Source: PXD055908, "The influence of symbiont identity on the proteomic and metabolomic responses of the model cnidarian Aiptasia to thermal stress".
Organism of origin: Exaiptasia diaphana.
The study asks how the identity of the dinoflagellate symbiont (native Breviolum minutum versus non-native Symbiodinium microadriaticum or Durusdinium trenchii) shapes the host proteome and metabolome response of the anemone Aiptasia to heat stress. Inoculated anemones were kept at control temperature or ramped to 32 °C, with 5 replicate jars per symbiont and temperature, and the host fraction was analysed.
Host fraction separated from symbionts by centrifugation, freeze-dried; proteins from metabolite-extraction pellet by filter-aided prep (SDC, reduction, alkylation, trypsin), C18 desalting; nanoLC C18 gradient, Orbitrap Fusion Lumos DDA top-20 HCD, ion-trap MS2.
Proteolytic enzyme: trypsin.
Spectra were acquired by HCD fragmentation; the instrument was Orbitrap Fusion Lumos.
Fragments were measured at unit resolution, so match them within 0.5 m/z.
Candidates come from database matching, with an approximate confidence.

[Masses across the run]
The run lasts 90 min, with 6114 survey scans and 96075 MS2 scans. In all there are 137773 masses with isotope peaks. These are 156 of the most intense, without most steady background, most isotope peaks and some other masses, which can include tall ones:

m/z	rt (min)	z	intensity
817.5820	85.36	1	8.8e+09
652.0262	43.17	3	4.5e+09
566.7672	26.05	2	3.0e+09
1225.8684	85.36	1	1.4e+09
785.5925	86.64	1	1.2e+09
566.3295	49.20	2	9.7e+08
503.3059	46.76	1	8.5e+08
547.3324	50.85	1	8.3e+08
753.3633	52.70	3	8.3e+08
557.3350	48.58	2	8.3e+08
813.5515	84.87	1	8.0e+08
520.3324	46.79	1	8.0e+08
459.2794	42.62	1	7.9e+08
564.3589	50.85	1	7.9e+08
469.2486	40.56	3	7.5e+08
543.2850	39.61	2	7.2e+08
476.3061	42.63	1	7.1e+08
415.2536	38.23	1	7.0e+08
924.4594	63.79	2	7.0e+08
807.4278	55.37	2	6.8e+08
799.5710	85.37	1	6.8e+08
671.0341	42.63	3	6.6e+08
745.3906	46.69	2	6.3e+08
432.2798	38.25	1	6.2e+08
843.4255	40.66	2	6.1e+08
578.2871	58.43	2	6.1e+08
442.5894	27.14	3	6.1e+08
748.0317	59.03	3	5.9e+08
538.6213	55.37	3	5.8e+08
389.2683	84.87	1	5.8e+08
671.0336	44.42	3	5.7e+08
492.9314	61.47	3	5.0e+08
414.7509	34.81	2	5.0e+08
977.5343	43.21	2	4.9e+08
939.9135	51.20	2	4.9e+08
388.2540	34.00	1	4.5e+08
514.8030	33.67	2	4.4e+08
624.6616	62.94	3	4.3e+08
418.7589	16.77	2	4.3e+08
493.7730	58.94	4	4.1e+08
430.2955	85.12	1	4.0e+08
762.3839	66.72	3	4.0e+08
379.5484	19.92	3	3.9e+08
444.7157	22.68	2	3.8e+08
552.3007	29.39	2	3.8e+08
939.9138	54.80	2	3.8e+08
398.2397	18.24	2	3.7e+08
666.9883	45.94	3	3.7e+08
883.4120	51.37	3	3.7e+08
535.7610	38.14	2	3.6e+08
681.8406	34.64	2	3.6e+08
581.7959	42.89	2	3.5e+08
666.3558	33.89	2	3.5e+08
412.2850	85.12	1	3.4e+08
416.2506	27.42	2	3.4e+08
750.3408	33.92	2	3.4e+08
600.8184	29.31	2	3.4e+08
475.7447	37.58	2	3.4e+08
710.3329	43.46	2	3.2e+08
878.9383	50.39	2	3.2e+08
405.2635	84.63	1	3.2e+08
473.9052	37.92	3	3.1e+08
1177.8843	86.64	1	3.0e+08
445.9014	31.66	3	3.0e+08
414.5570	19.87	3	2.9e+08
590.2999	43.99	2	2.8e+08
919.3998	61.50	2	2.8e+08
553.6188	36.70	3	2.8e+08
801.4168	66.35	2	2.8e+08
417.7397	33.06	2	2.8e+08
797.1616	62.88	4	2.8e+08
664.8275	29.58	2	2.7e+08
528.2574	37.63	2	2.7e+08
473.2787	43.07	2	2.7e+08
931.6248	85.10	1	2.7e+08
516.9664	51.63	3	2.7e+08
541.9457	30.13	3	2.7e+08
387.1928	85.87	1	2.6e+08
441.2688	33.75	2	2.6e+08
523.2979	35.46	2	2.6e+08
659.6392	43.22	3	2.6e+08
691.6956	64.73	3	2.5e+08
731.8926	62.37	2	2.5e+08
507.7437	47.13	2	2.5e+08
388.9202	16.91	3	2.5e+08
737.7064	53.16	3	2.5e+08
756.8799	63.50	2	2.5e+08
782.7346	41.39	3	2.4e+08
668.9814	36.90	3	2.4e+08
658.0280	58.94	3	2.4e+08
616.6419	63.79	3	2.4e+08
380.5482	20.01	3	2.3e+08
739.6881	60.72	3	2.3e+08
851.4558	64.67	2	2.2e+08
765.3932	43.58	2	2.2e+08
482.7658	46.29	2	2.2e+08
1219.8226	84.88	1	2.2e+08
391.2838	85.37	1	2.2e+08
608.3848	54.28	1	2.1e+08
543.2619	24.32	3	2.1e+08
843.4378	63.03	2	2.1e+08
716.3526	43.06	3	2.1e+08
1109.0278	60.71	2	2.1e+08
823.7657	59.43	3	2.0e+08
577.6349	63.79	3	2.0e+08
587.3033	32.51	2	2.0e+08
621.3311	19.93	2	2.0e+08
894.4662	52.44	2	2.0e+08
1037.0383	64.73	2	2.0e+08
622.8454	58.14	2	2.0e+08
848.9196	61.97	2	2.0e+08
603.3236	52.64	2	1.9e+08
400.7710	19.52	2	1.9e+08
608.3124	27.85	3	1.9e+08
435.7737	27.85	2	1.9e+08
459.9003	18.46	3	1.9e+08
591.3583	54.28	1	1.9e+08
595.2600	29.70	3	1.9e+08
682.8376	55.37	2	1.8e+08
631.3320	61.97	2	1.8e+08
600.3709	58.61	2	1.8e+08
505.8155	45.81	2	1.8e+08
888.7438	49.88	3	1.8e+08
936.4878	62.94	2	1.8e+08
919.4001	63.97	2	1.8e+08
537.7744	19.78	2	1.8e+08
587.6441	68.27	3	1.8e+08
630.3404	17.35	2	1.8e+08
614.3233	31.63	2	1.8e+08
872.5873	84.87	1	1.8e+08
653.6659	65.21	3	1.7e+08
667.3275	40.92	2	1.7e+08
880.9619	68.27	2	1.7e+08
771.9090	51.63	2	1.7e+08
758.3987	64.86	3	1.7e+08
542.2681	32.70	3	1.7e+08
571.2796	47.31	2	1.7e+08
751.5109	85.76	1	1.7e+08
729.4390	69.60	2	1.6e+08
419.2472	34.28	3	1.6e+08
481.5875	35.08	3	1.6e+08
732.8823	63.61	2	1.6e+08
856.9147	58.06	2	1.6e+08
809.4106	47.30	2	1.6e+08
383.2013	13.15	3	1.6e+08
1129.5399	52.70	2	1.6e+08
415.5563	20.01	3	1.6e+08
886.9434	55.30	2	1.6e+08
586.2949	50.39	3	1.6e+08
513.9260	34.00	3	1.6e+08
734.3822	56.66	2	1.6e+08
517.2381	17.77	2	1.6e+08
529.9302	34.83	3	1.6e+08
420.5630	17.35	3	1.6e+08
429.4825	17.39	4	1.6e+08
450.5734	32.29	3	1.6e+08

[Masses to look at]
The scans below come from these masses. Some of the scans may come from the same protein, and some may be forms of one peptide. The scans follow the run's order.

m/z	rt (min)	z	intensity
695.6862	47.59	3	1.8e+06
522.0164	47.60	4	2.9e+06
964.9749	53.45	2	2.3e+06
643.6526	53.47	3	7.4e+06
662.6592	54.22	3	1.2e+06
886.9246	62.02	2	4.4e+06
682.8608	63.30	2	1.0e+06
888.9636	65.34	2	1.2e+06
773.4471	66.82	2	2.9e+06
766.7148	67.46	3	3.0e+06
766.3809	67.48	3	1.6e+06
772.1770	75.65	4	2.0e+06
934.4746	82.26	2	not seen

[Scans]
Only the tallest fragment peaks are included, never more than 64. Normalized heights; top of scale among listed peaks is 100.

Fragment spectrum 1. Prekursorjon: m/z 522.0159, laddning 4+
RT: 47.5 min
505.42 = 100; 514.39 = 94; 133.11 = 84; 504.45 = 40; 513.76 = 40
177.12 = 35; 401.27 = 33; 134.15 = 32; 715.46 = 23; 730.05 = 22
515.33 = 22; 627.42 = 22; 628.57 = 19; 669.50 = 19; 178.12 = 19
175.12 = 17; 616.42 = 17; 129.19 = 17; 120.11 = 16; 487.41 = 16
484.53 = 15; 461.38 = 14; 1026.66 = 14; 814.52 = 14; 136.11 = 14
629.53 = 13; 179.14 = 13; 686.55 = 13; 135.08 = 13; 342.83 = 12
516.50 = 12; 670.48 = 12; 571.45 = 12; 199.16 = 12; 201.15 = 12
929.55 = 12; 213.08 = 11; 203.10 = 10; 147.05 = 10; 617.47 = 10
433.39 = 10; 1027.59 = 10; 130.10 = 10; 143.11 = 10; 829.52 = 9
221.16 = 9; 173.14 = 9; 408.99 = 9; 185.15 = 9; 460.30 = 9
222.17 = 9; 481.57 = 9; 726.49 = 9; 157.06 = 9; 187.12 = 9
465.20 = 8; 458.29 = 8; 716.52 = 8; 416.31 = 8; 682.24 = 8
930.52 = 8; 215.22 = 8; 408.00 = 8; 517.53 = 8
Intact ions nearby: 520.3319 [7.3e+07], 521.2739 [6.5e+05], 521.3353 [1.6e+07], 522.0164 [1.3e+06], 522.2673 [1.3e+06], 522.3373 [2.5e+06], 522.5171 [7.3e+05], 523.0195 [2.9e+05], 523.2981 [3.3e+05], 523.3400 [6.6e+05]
Candidate peptides:
1) REDLLSDDDPDVVEALKR | 99%
Matched peaks:
- 513.76: y9^2+
- 401.27: b3
- 715.46: y6
- 730.05: y13^2+
- 627.42: b5
- 175.12: y1
- 616.42: y5
- 129.19: a1
- 487.41: y4
- 1026.66: y9
- 814.52: y7
- 686.55: y12^2+
- 571.45: y10^2+
- 201.15: b3^2+
- 929.55: y8
- 1027.59: y9 M+1
- 829.52: b7
- 726.49: b13-H2O^2+
- 458.29: y12^3+
- 716.52: y6 M+1
- 416.31: y3
- 930.52: y8 M+1
- 408.00: y7^2+

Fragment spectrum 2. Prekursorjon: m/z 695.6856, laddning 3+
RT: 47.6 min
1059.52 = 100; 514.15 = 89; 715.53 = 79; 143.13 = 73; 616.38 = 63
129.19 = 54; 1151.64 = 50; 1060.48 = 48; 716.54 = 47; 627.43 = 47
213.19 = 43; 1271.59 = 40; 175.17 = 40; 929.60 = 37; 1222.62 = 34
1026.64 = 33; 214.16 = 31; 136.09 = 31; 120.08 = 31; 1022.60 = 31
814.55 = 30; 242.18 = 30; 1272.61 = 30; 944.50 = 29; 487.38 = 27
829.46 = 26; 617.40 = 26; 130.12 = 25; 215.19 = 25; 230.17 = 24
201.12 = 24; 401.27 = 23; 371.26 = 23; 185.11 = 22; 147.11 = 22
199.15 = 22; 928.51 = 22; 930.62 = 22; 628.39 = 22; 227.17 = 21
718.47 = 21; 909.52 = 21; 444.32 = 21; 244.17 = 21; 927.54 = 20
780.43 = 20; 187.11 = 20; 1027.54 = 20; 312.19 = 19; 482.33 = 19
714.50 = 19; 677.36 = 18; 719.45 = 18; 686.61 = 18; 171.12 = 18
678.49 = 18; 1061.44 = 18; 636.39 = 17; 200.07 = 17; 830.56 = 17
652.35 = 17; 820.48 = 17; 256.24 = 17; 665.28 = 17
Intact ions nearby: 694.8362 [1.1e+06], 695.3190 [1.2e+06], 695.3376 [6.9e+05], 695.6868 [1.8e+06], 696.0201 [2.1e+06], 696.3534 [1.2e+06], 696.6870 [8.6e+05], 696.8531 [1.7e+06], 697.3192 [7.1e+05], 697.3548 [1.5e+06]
Same neutral mass as scan 1, at another charge and at about the same time. Recurring here: that scan's y4, y5, y6, y7, y8, y9, y9^2+ and y12^2+.
Candidate peptides:
1) REDLLSDDDPDVVEALKR | 99%
Matched peaks:
- 1059.52: b9
- 514.15: y9^2+
- 715.53: y6
- 616.38: y5
- 129.19: a1
- 1060.48: b9 M+1
- 716.54: y6 M+1
- 627.43: b5
- 1271.59: b11
- 175.17: y1
- 929.60: y8
- 1026.64: y9
- 814.55: y7
- 1272.61: b11 M+1
- 944.50: b8
- 487.38: y4
- 829.46: b7
- 617.40: y5 M+1
- 201.12: b3^2+
- 401.27: b3
- 930.62: y8 M+1
- 628.39: b5 M+1
- 244.17: y4^2+
- 927.54: b8-NH3
- 1027.54: y9 M+1
- 714.50: b6
- 686.61: y12^2+
- 636.39: b11^2+
- 830.56: b7 M+1

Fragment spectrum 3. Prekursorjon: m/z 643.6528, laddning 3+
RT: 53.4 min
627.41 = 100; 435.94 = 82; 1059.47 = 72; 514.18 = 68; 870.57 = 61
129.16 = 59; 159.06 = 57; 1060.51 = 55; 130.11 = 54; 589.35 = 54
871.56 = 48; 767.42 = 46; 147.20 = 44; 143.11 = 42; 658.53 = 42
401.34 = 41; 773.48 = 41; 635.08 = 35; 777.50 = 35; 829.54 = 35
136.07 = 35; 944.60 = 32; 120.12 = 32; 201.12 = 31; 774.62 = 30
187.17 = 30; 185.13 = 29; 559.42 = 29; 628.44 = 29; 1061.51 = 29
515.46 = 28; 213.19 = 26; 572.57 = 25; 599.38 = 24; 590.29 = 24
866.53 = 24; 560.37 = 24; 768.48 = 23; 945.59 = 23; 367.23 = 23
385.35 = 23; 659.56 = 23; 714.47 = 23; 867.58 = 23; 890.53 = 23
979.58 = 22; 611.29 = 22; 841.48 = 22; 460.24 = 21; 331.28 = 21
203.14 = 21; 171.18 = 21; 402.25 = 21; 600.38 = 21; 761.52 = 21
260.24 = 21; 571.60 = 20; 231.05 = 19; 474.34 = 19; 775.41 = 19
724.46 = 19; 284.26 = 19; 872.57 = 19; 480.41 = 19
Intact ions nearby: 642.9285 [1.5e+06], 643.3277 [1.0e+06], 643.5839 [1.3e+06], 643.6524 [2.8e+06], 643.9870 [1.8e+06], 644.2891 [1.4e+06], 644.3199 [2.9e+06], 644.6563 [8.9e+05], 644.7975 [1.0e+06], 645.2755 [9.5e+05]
Against scan 1, the neutral mass is about 156.10 Da lighter. The peaks in common include that scan's b3, b3^2+, b5 and b7. Shifted by that mass: scan 1's y3 to 260.24 (y2 here), y4 to 331.28 (y3 here), y5 to 460.24 (y4 here), y6 to 559.42 (y5 here), y7 to 658.53 (y6 here).
Candidate peptides:
1) REDLLSDDDPDVVEALK | 99%
Matched peaks:
- 627.41: b5
- 435.94: y8^2+
- 1059.47: b9
- 514.18: b4
- 870.57: y8
- 129.16: a1 or y1-H2O
- 1060.51: b9 M+1
- 147.20: y1
- 658.53: y6
- 401.34: b3
- 773.48: y7
- 829.54: b7
- 944.60: b8
- 201.12: b3^2+
- 559.42: y5
- 628.44: b5 M+1
- 599.38: a5 or y11-H2O^2+
- 945.59: b8 M+1
- 659.56: y6 M+1
- 714.47: b6
- 460.24: y4
- 331.28: y3
- 260.24: y2

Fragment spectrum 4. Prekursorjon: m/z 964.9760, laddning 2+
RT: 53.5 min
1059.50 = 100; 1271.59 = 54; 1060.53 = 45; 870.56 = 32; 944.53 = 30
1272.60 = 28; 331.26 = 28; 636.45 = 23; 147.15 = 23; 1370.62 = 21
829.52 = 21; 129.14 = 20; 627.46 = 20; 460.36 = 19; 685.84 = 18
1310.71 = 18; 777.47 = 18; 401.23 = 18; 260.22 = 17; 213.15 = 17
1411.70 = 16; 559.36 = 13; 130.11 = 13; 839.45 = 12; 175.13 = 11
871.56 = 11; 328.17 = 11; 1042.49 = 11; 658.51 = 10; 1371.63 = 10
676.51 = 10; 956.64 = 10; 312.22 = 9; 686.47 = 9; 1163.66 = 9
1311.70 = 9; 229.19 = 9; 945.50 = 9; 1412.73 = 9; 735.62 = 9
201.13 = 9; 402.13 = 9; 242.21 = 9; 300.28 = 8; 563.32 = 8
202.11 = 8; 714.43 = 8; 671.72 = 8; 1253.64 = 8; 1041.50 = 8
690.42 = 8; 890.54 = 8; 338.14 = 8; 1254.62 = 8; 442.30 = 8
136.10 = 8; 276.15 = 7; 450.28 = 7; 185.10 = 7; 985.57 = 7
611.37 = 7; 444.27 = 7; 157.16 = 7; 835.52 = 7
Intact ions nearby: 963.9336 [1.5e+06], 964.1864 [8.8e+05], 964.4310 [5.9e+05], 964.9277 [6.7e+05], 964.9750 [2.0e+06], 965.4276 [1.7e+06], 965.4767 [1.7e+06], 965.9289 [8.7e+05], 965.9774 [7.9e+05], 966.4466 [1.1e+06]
The same neutral mass as scan 3, in a different charge state and at about the same time. The peaks in common include scan 3's b9, y1, y2, y3, y4, y5, y6 and y8.
Candidate peptides:
1) REDLLSDDDPDVVEALK | 99%
Matched peaks:
- 1059.50: b9
- 1271.59: b11
- 1060.53: b9 M+1
- 870.56: y8
- 944.53: b8
- 1272.60: b11 M+1
- 331.26: y3
- 636.45: b11^2+
- 147.15: y1
- 1370.62: b12
- 829.52: b7
- 129.14: a1 or y1-H2O
- 627.46: b5
- 460.36: y4
- 685.84: b12^2+
- 401.23: b3
- 260.22: y2
- 559.36: y5
- 871.56: y8 M+1
- 1042.49: b9-NH3
- 658.51: y6
- 1371.63: b12 M+1
- 686.47: a6
- 945.50: b8 M+1
- 735.62: b13^2+
- 242.21: y2-H2O
- 714.43: b6
- 1253.64: b11-H2O
- 1041.50: b9-H2O
- 442.30: y4-H2O
- 985.57: y9
- 835.52: b15^2+

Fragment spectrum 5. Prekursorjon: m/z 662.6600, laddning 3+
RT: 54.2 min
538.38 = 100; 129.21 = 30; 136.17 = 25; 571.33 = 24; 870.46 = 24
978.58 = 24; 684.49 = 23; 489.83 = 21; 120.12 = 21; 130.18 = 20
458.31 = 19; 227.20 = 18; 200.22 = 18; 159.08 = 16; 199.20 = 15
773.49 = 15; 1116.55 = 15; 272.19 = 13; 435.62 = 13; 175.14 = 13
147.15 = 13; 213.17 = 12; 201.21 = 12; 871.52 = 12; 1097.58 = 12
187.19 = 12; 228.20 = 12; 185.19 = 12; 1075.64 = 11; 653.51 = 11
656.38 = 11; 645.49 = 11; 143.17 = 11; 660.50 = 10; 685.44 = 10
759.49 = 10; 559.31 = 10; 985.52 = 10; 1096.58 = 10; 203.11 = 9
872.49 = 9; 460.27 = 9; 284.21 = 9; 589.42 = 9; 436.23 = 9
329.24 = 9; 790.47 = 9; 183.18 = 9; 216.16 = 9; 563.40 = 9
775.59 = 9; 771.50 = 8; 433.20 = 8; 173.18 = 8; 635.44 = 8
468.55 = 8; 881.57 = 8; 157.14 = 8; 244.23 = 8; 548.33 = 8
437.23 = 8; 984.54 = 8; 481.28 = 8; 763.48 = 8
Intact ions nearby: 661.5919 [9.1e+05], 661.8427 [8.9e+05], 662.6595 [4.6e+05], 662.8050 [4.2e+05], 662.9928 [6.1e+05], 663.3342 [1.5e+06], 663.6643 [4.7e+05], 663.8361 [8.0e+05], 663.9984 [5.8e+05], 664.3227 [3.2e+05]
Relative to scan 4, the neutral mass is about 57.02 Da heavier. Recurring here: scan 4's y1, y4, y8 and y9. Moved by the same mass: scan 4's b3 to 458.31, b5 to 684.49, b6 to 771.50, b9 to 1116.55.
Candidate peptides:
1) (+57.02)-REDLLSDDDPDVVEALK | 55%
2) RE(+57.02)DLLSDDDPDVVEALK | 10%
3) RED(+57.02)LLSDDDPDVVEALK | 5%
4) anything else | 30%
Matched peaks, assuming the first:
- 129.21: y1-H2O
- 571.33: b4
- 870.46: y8
- 684.49: b5
- 458.31: b3
- 773.49: y7
- 1116.55: b9
- 147.15: y1
- 871.52: y8 M+1
- 685.44: b5 M+1
- 985.52: y9
- 460.27: y4
- 771.50: b6

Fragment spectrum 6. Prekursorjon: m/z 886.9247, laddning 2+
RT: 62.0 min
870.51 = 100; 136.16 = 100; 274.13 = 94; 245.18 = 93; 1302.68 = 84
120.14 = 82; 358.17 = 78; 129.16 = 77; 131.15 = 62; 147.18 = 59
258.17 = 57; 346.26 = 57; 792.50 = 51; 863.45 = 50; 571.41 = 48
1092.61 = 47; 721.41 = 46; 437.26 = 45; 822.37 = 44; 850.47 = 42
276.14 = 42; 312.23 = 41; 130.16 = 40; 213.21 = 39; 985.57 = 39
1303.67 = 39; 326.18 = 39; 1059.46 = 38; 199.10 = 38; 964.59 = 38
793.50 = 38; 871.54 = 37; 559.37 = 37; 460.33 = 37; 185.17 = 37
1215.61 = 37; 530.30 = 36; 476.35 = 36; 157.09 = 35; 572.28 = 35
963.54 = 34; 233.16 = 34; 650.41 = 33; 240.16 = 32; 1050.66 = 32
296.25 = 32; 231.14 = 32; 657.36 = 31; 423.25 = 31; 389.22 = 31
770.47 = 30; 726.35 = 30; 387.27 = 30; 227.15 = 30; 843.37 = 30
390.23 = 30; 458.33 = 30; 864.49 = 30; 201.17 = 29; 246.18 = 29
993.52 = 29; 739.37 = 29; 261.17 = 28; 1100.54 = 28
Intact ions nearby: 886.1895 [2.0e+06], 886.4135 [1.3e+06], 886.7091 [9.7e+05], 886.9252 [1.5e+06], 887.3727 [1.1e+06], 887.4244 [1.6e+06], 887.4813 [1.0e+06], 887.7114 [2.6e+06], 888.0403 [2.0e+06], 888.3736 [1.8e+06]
Compared with scan 3, the neutral mass is about 156.10 Da lighter. Shared peaks include scan 3's y1, y4, y5 and y8. Shifted by that mass: that scan's b3 to 245.18 (b2 here), b4 to 358.17 (b3 here).
Candidate peptides:
1) EDLLSDDDPDVVEALK | 99%
Matched peaks:
- 870.51: y8
- 245.18: b2
- 1302.68: y12
- 358.17: b3
- 129.16: y1-H2O
- 147.18: y1
- 822.37: y15^2+
- 985.57: y9
- 1303.67: y12 M+1
- 871.54: y8 M+1
- 559.37: y5
- 460.33: y4
- 1215.61: y11
- 227.15: b2-H2O
- 1100.54: y10

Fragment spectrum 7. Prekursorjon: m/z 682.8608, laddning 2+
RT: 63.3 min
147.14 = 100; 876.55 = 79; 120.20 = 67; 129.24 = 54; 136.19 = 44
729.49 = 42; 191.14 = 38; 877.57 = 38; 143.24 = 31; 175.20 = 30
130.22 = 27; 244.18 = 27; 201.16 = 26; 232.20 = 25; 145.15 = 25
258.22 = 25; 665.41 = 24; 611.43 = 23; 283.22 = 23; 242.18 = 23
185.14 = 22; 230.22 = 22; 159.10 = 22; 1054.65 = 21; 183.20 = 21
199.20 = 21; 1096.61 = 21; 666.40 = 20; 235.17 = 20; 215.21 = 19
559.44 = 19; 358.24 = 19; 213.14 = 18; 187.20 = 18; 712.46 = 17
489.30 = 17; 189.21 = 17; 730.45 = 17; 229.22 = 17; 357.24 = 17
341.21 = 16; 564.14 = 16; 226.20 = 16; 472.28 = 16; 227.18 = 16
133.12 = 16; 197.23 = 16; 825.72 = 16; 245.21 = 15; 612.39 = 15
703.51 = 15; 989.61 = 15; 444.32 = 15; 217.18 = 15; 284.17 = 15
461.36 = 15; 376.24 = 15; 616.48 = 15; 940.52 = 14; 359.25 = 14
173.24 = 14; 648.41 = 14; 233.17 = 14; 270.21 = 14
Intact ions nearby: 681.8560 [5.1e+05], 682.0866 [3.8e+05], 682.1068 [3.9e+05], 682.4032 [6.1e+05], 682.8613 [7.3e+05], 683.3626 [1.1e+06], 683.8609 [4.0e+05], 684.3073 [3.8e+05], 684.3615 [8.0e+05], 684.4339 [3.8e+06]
Candidate peptides:
1) SSSNIFGLIVDGR | 99%
Matched peaks:
- 147.14: a2
- 876.55: y8
- 120.20: imm. F
- 729.49: y7
- 877.57: y8 M+1
- 175.20: y1
- 244.18: b3-H2O
- 232.20: y2
- 665.41: a7
- 215.21: y2-NH3
- 559.44: y5
- 358.24: b4-H2O
- 712.46: y7-NH3
- 489.30: b5
- 730.45: y7 M+1
- 472.28: b5-NH3
- 989.61: y9
- 461.36: a5
- 376.24: b4

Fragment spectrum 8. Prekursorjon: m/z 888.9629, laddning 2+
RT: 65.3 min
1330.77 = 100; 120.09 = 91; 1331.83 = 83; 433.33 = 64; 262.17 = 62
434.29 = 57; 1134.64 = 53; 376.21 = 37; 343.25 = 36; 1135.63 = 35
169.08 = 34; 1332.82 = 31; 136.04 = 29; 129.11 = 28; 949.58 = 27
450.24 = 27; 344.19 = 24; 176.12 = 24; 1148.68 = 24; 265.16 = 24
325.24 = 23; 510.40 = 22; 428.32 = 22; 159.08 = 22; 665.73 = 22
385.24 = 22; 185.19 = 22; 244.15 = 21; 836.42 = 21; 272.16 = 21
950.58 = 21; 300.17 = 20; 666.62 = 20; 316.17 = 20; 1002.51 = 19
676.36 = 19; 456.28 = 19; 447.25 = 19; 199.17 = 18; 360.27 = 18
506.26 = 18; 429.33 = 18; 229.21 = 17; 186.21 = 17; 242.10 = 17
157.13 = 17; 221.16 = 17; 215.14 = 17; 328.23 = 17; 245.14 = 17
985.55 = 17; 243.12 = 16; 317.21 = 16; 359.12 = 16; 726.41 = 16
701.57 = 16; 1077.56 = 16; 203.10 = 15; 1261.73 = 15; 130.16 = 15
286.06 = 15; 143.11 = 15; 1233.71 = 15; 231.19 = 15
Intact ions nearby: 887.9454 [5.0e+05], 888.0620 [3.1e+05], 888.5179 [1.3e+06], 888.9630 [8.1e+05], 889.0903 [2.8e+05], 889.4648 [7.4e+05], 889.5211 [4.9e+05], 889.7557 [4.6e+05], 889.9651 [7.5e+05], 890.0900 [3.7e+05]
Candidate peptides:
1) FNNAPVGQLC(+57.02)LIFAGR | 99%
Matched peaks:
- 1330.77: y12
- 1331.83: y12 M+1
- 262.17: b2
- 1134.64: y10
- 376.21: b3
- 1135.63: y10 M+1
- 949.58: y8
- 450.24: y4
- 244.15: b2-H2O
- 836.42: y7
- 950.58: y8 M+1
- 676.36: y6
- 447.25: b4
- 157.13: y1-H2O
- 215.14: y2-NH3
- 359.12: b3-NH3
- 701.57: y13^2+
- 1077.56: y9
- 1233.71: y11

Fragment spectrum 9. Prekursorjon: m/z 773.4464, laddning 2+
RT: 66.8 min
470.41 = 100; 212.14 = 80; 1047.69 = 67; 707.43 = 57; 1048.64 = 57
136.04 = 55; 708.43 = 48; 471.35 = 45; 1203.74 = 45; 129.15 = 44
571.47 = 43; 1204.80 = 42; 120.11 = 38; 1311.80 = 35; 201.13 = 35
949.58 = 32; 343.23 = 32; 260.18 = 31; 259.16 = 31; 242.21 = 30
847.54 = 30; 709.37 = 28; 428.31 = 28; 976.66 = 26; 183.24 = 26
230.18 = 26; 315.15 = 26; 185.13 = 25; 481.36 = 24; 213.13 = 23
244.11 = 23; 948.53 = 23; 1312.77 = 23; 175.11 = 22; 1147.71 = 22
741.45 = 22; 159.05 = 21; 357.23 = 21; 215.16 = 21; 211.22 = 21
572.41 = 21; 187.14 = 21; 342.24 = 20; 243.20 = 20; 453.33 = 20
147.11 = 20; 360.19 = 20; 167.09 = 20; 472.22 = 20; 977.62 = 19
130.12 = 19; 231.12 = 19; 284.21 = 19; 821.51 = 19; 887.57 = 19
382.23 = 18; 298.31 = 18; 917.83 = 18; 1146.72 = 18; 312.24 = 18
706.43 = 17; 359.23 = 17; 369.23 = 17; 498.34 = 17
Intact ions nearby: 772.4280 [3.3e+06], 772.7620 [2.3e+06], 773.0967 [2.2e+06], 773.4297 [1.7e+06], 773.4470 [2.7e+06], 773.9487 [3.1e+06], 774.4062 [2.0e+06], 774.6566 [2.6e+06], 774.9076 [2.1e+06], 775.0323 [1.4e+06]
Candidate peptides:
1) GTALGVAEYLTPILK | 99%
Matched peaks:
- 470.41: y4
- 212.14: b3-H2O
- 1047.69: y9
- 1048.64: y9 M+1
- 136.04: imm. Y
- 1203.74: y11
- 129.15: y1-H2O
- 571.47: y5
- 1204.80: y11 M+1
- 343.23: b4
- 260.18: y2
- 242.21: y2-H2O
- 847.54: y7
- 976.66: y8
- 230.18: b3
- 481.36: b6-H2O
- 159.05: b2
- 572.41: y5 M+1
- 453.33: y4-NH3
- 147.11: y1
- 977.62: y8 M+1
- 382.23: b5-H2O
- 1146.72: y10

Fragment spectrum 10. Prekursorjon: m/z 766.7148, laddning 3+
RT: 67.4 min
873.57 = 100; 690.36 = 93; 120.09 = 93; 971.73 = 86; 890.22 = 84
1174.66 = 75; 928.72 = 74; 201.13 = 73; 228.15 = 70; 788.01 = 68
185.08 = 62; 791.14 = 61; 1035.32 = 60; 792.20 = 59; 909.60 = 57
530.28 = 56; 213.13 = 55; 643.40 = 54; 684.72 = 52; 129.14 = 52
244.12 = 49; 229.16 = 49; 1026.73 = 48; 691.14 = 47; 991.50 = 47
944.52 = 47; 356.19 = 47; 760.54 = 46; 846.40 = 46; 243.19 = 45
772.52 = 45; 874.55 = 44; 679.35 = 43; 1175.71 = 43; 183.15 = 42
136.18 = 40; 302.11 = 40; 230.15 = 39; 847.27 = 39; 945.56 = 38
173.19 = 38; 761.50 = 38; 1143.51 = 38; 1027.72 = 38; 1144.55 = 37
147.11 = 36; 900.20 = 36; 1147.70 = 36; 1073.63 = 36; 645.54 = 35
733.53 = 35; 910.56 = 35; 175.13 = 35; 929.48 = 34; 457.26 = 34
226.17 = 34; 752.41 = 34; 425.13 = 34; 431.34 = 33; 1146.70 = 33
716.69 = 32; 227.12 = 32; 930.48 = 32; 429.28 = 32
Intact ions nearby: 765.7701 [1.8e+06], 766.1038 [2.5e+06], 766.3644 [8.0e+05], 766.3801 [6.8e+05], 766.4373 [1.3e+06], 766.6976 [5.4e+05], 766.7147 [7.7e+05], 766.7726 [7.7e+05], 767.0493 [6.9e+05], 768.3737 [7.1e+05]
Candidate peptides:
1) INQYGFADDVTEAIDELQKK as its M+1 isotope | 99%
Matched peaks:
- 873.57: y7
- 120.09: imm. F
- 971.73: y17^2+
- 890.22: y16^2+
- 1174.66: y10
- 228.15: b2
- 788.01: y14^2+
- 944.52: y8
- 356.19: b3
- 874.55: y7 M+1
- 1175.71: y10 M+1
- 136.18: imm. Y
- 147.11: y1
- 1073.63: y9
- 645.54: y5
- 752.41: y13^2+

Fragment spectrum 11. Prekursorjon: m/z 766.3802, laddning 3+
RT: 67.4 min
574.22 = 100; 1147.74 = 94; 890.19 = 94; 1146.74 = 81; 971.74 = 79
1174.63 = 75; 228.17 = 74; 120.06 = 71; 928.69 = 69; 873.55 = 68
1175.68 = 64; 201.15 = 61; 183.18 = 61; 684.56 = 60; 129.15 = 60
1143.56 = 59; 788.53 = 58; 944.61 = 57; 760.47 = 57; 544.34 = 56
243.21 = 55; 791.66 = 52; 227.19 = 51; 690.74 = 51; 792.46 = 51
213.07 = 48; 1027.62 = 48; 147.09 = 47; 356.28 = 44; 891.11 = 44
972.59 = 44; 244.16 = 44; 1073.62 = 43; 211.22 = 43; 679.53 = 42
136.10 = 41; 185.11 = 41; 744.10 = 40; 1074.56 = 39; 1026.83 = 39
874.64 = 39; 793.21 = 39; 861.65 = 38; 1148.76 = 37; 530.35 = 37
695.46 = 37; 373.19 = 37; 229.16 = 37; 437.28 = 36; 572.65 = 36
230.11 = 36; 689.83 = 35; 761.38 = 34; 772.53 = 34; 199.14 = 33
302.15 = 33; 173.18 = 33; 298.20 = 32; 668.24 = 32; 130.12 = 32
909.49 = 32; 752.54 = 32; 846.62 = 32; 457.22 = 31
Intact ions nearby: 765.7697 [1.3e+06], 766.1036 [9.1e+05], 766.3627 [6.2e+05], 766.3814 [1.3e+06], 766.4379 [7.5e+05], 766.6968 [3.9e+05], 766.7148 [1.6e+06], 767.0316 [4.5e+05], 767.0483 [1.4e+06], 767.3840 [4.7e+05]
Candidate peptides:
1) INQYGFADDVTEAIDELQKK | 99%
Matched peaks:
- 890.19: y16^2+
- 971.74: y17^2+
- 1174.63: y10
- 228.17: b2
- 120.06: imm. F
- 873.55: y7
- 1175.68: y10 M+1
- 129.15: y1-H2O
- 944.61: y8
- 760.47: y6
- 147.09: y1
- 356.28: b3
- 1073.62: y9
- 136.10: imm. Y
- 874.64: y7 M+1
- 861.65: y15^2+
- 761.38: y6 M+1
- 909.49: b8
- 752.54: y13^2+

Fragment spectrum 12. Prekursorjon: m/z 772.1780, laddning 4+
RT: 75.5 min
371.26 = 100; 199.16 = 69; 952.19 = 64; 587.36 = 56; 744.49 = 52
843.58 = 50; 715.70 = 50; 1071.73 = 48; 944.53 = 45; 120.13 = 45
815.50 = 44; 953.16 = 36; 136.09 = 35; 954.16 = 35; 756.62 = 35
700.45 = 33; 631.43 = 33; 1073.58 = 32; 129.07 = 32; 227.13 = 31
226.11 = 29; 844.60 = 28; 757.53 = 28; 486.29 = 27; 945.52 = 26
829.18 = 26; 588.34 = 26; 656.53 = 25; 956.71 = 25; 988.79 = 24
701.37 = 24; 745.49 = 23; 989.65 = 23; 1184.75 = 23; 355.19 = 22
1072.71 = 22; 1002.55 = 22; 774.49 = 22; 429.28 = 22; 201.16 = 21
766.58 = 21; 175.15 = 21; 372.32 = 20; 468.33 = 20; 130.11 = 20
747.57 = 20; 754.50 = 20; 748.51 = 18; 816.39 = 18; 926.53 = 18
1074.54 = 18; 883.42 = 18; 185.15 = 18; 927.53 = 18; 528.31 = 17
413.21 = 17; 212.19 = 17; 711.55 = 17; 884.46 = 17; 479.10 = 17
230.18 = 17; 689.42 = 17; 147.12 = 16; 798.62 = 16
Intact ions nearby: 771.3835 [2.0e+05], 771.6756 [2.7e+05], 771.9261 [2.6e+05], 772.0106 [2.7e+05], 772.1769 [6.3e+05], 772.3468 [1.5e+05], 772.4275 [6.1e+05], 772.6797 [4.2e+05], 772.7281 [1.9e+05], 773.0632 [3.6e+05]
Candidate peptides:
1) LLPQELWTKPSEDVTYLDIVIEQVKK as its M+1 isotope | 90%
Matched peaks:
- 199.16: a2
- 744.49: y6
- 843.58: y7
- 1071.73: y9
- 136.09: imm. Y
- 631.43: y5
- 129.07: y1-H2O
- 227.13: b2
- 844.60: y7 M+1
- 956.71: y8
- 988.79: y17^2+
- 745.49: y6 M+1
- 1184.75: y10
- 1072.71: y9 M+1
- 774.49: y13^2+
- 479.10: y8^2+
- 147.12: y1

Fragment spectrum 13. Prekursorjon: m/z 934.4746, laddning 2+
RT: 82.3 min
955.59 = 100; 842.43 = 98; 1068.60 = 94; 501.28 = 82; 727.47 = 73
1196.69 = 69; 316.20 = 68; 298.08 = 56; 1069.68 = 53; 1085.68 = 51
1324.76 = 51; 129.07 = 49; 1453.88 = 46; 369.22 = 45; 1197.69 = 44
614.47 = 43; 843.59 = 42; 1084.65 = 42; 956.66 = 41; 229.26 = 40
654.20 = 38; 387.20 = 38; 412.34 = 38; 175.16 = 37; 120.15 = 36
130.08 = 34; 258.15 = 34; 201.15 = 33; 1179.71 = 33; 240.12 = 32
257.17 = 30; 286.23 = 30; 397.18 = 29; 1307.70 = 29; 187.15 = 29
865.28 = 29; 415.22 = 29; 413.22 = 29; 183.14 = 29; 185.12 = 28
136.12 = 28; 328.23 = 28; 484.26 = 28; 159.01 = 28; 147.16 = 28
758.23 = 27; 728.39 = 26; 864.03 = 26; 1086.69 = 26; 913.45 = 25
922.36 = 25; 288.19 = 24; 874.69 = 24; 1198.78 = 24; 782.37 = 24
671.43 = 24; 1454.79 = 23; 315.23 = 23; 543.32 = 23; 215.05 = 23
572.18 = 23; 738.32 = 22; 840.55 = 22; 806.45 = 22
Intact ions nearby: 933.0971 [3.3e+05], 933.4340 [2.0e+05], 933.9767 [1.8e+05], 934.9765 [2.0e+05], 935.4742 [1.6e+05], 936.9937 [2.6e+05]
Candidate peptides:
1) EADVEQQLLDIIYYR | 99%
Matched peaks:
- 955.59: y7
- 842.43: y6
- 1068.60: y8
- 501.28: y3
- 727.47: y5
- 1196.69: y9
- 316.20: b3
- 298.08: b3-H2O
- 1069.68: y8 M+1
- 1324.76: y10
- 1453.88: y11
- 1197.69: y9 M+1
- 614.47: y4
- 843.59: y6 M+1
- 956.66: y7 M+1
- 387.20: a4
- 175.16: y1
- 201.15: b2
- 397.18: b4-H2O
- 1307.70: y10-NH3
- 415.22: b4
- 183.14: b2-H2O
- 136.12: imm. Y
- 484.26: y3-NH3
- 728.39: y5 M+1
- 913.45: b8
- 288.19: a3
- 782.37: b7-H2O
- 1454.79: y11 M+1

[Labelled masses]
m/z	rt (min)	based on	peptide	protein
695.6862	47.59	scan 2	REDLLSDDDPDVVEALKR	Cytochrome b-c1 complex subunit 7 (A0A913X8W7)
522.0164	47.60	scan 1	REDLLSDDDPDVVEALKR	Cytochrome b-c1 complex subunit 7 (A0A913X8W7)
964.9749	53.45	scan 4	REDLLSDDDPDVVEALK	Cytochrome b-c1 complex subunit 7 (A0A913X8W7)
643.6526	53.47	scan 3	REDLLSDDDPDVVEALK	Cytochrome b-c1 complex subunit 7 (A0A913X8W7)
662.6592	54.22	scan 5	(+57.02)-REDLLSDDDPDVVEALK (uncertain)	Cytochrome b-c1 complex subunit 7 (A0A913X8W7), if the peptide is right
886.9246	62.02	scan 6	EDLLSDDDPDVVEALK	Cytochrome b-c1 complex subunit 7 (A0A913X8W7)
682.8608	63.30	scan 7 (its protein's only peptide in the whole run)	SSSNIFGLIVDGR	Phospholipid-transporting ATPase (A0A913XQA2) (rests on one peptide)
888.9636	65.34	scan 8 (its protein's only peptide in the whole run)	FNNAPVGQLC(+57.02)LIFAGR	Ubiquilin (A0A913XH09) (rests on one peptide)
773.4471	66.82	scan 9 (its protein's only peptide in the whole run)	GTALGVAEYLTPILK	Ubiquitin-like-conjugating enzyme ATG3 (A0A913XFN3) (rests on one peptide)
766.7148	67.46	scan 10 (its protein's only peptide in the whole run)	INQYGFADDVTEAIDELQKK as its M+1 isotope	CD63 antigen (A0A913X7Q7) (rests on one peptide)
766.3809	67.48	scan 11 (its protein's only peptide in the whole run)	INQYGFADDVTEAIDELQKK	CD63 antigen (A0A913X7Q7) (rests on one peptide)
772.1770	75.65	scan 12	LLPQELWTKPSEDVTYLDIVIEQVKK as its M+1 isotope	Cytochrome b-c1 complex subunit 7 (A0A913X8W7)
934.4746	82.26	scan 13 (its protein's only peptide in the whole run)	EADVEQQLLDIIYYR	CAP-Gly domain-containing protein (A0A913X1D1) (rests on one peptide)

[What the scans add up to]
- Scans 1, 2, 3, 4, 6 and 12: 4 peptides of Cytochrome b-c1 complex subunit 7 (A0A913X8W7). These scans cover residues 39-56 and 81-106 of its 117 residues. Scan 5 may belong here too.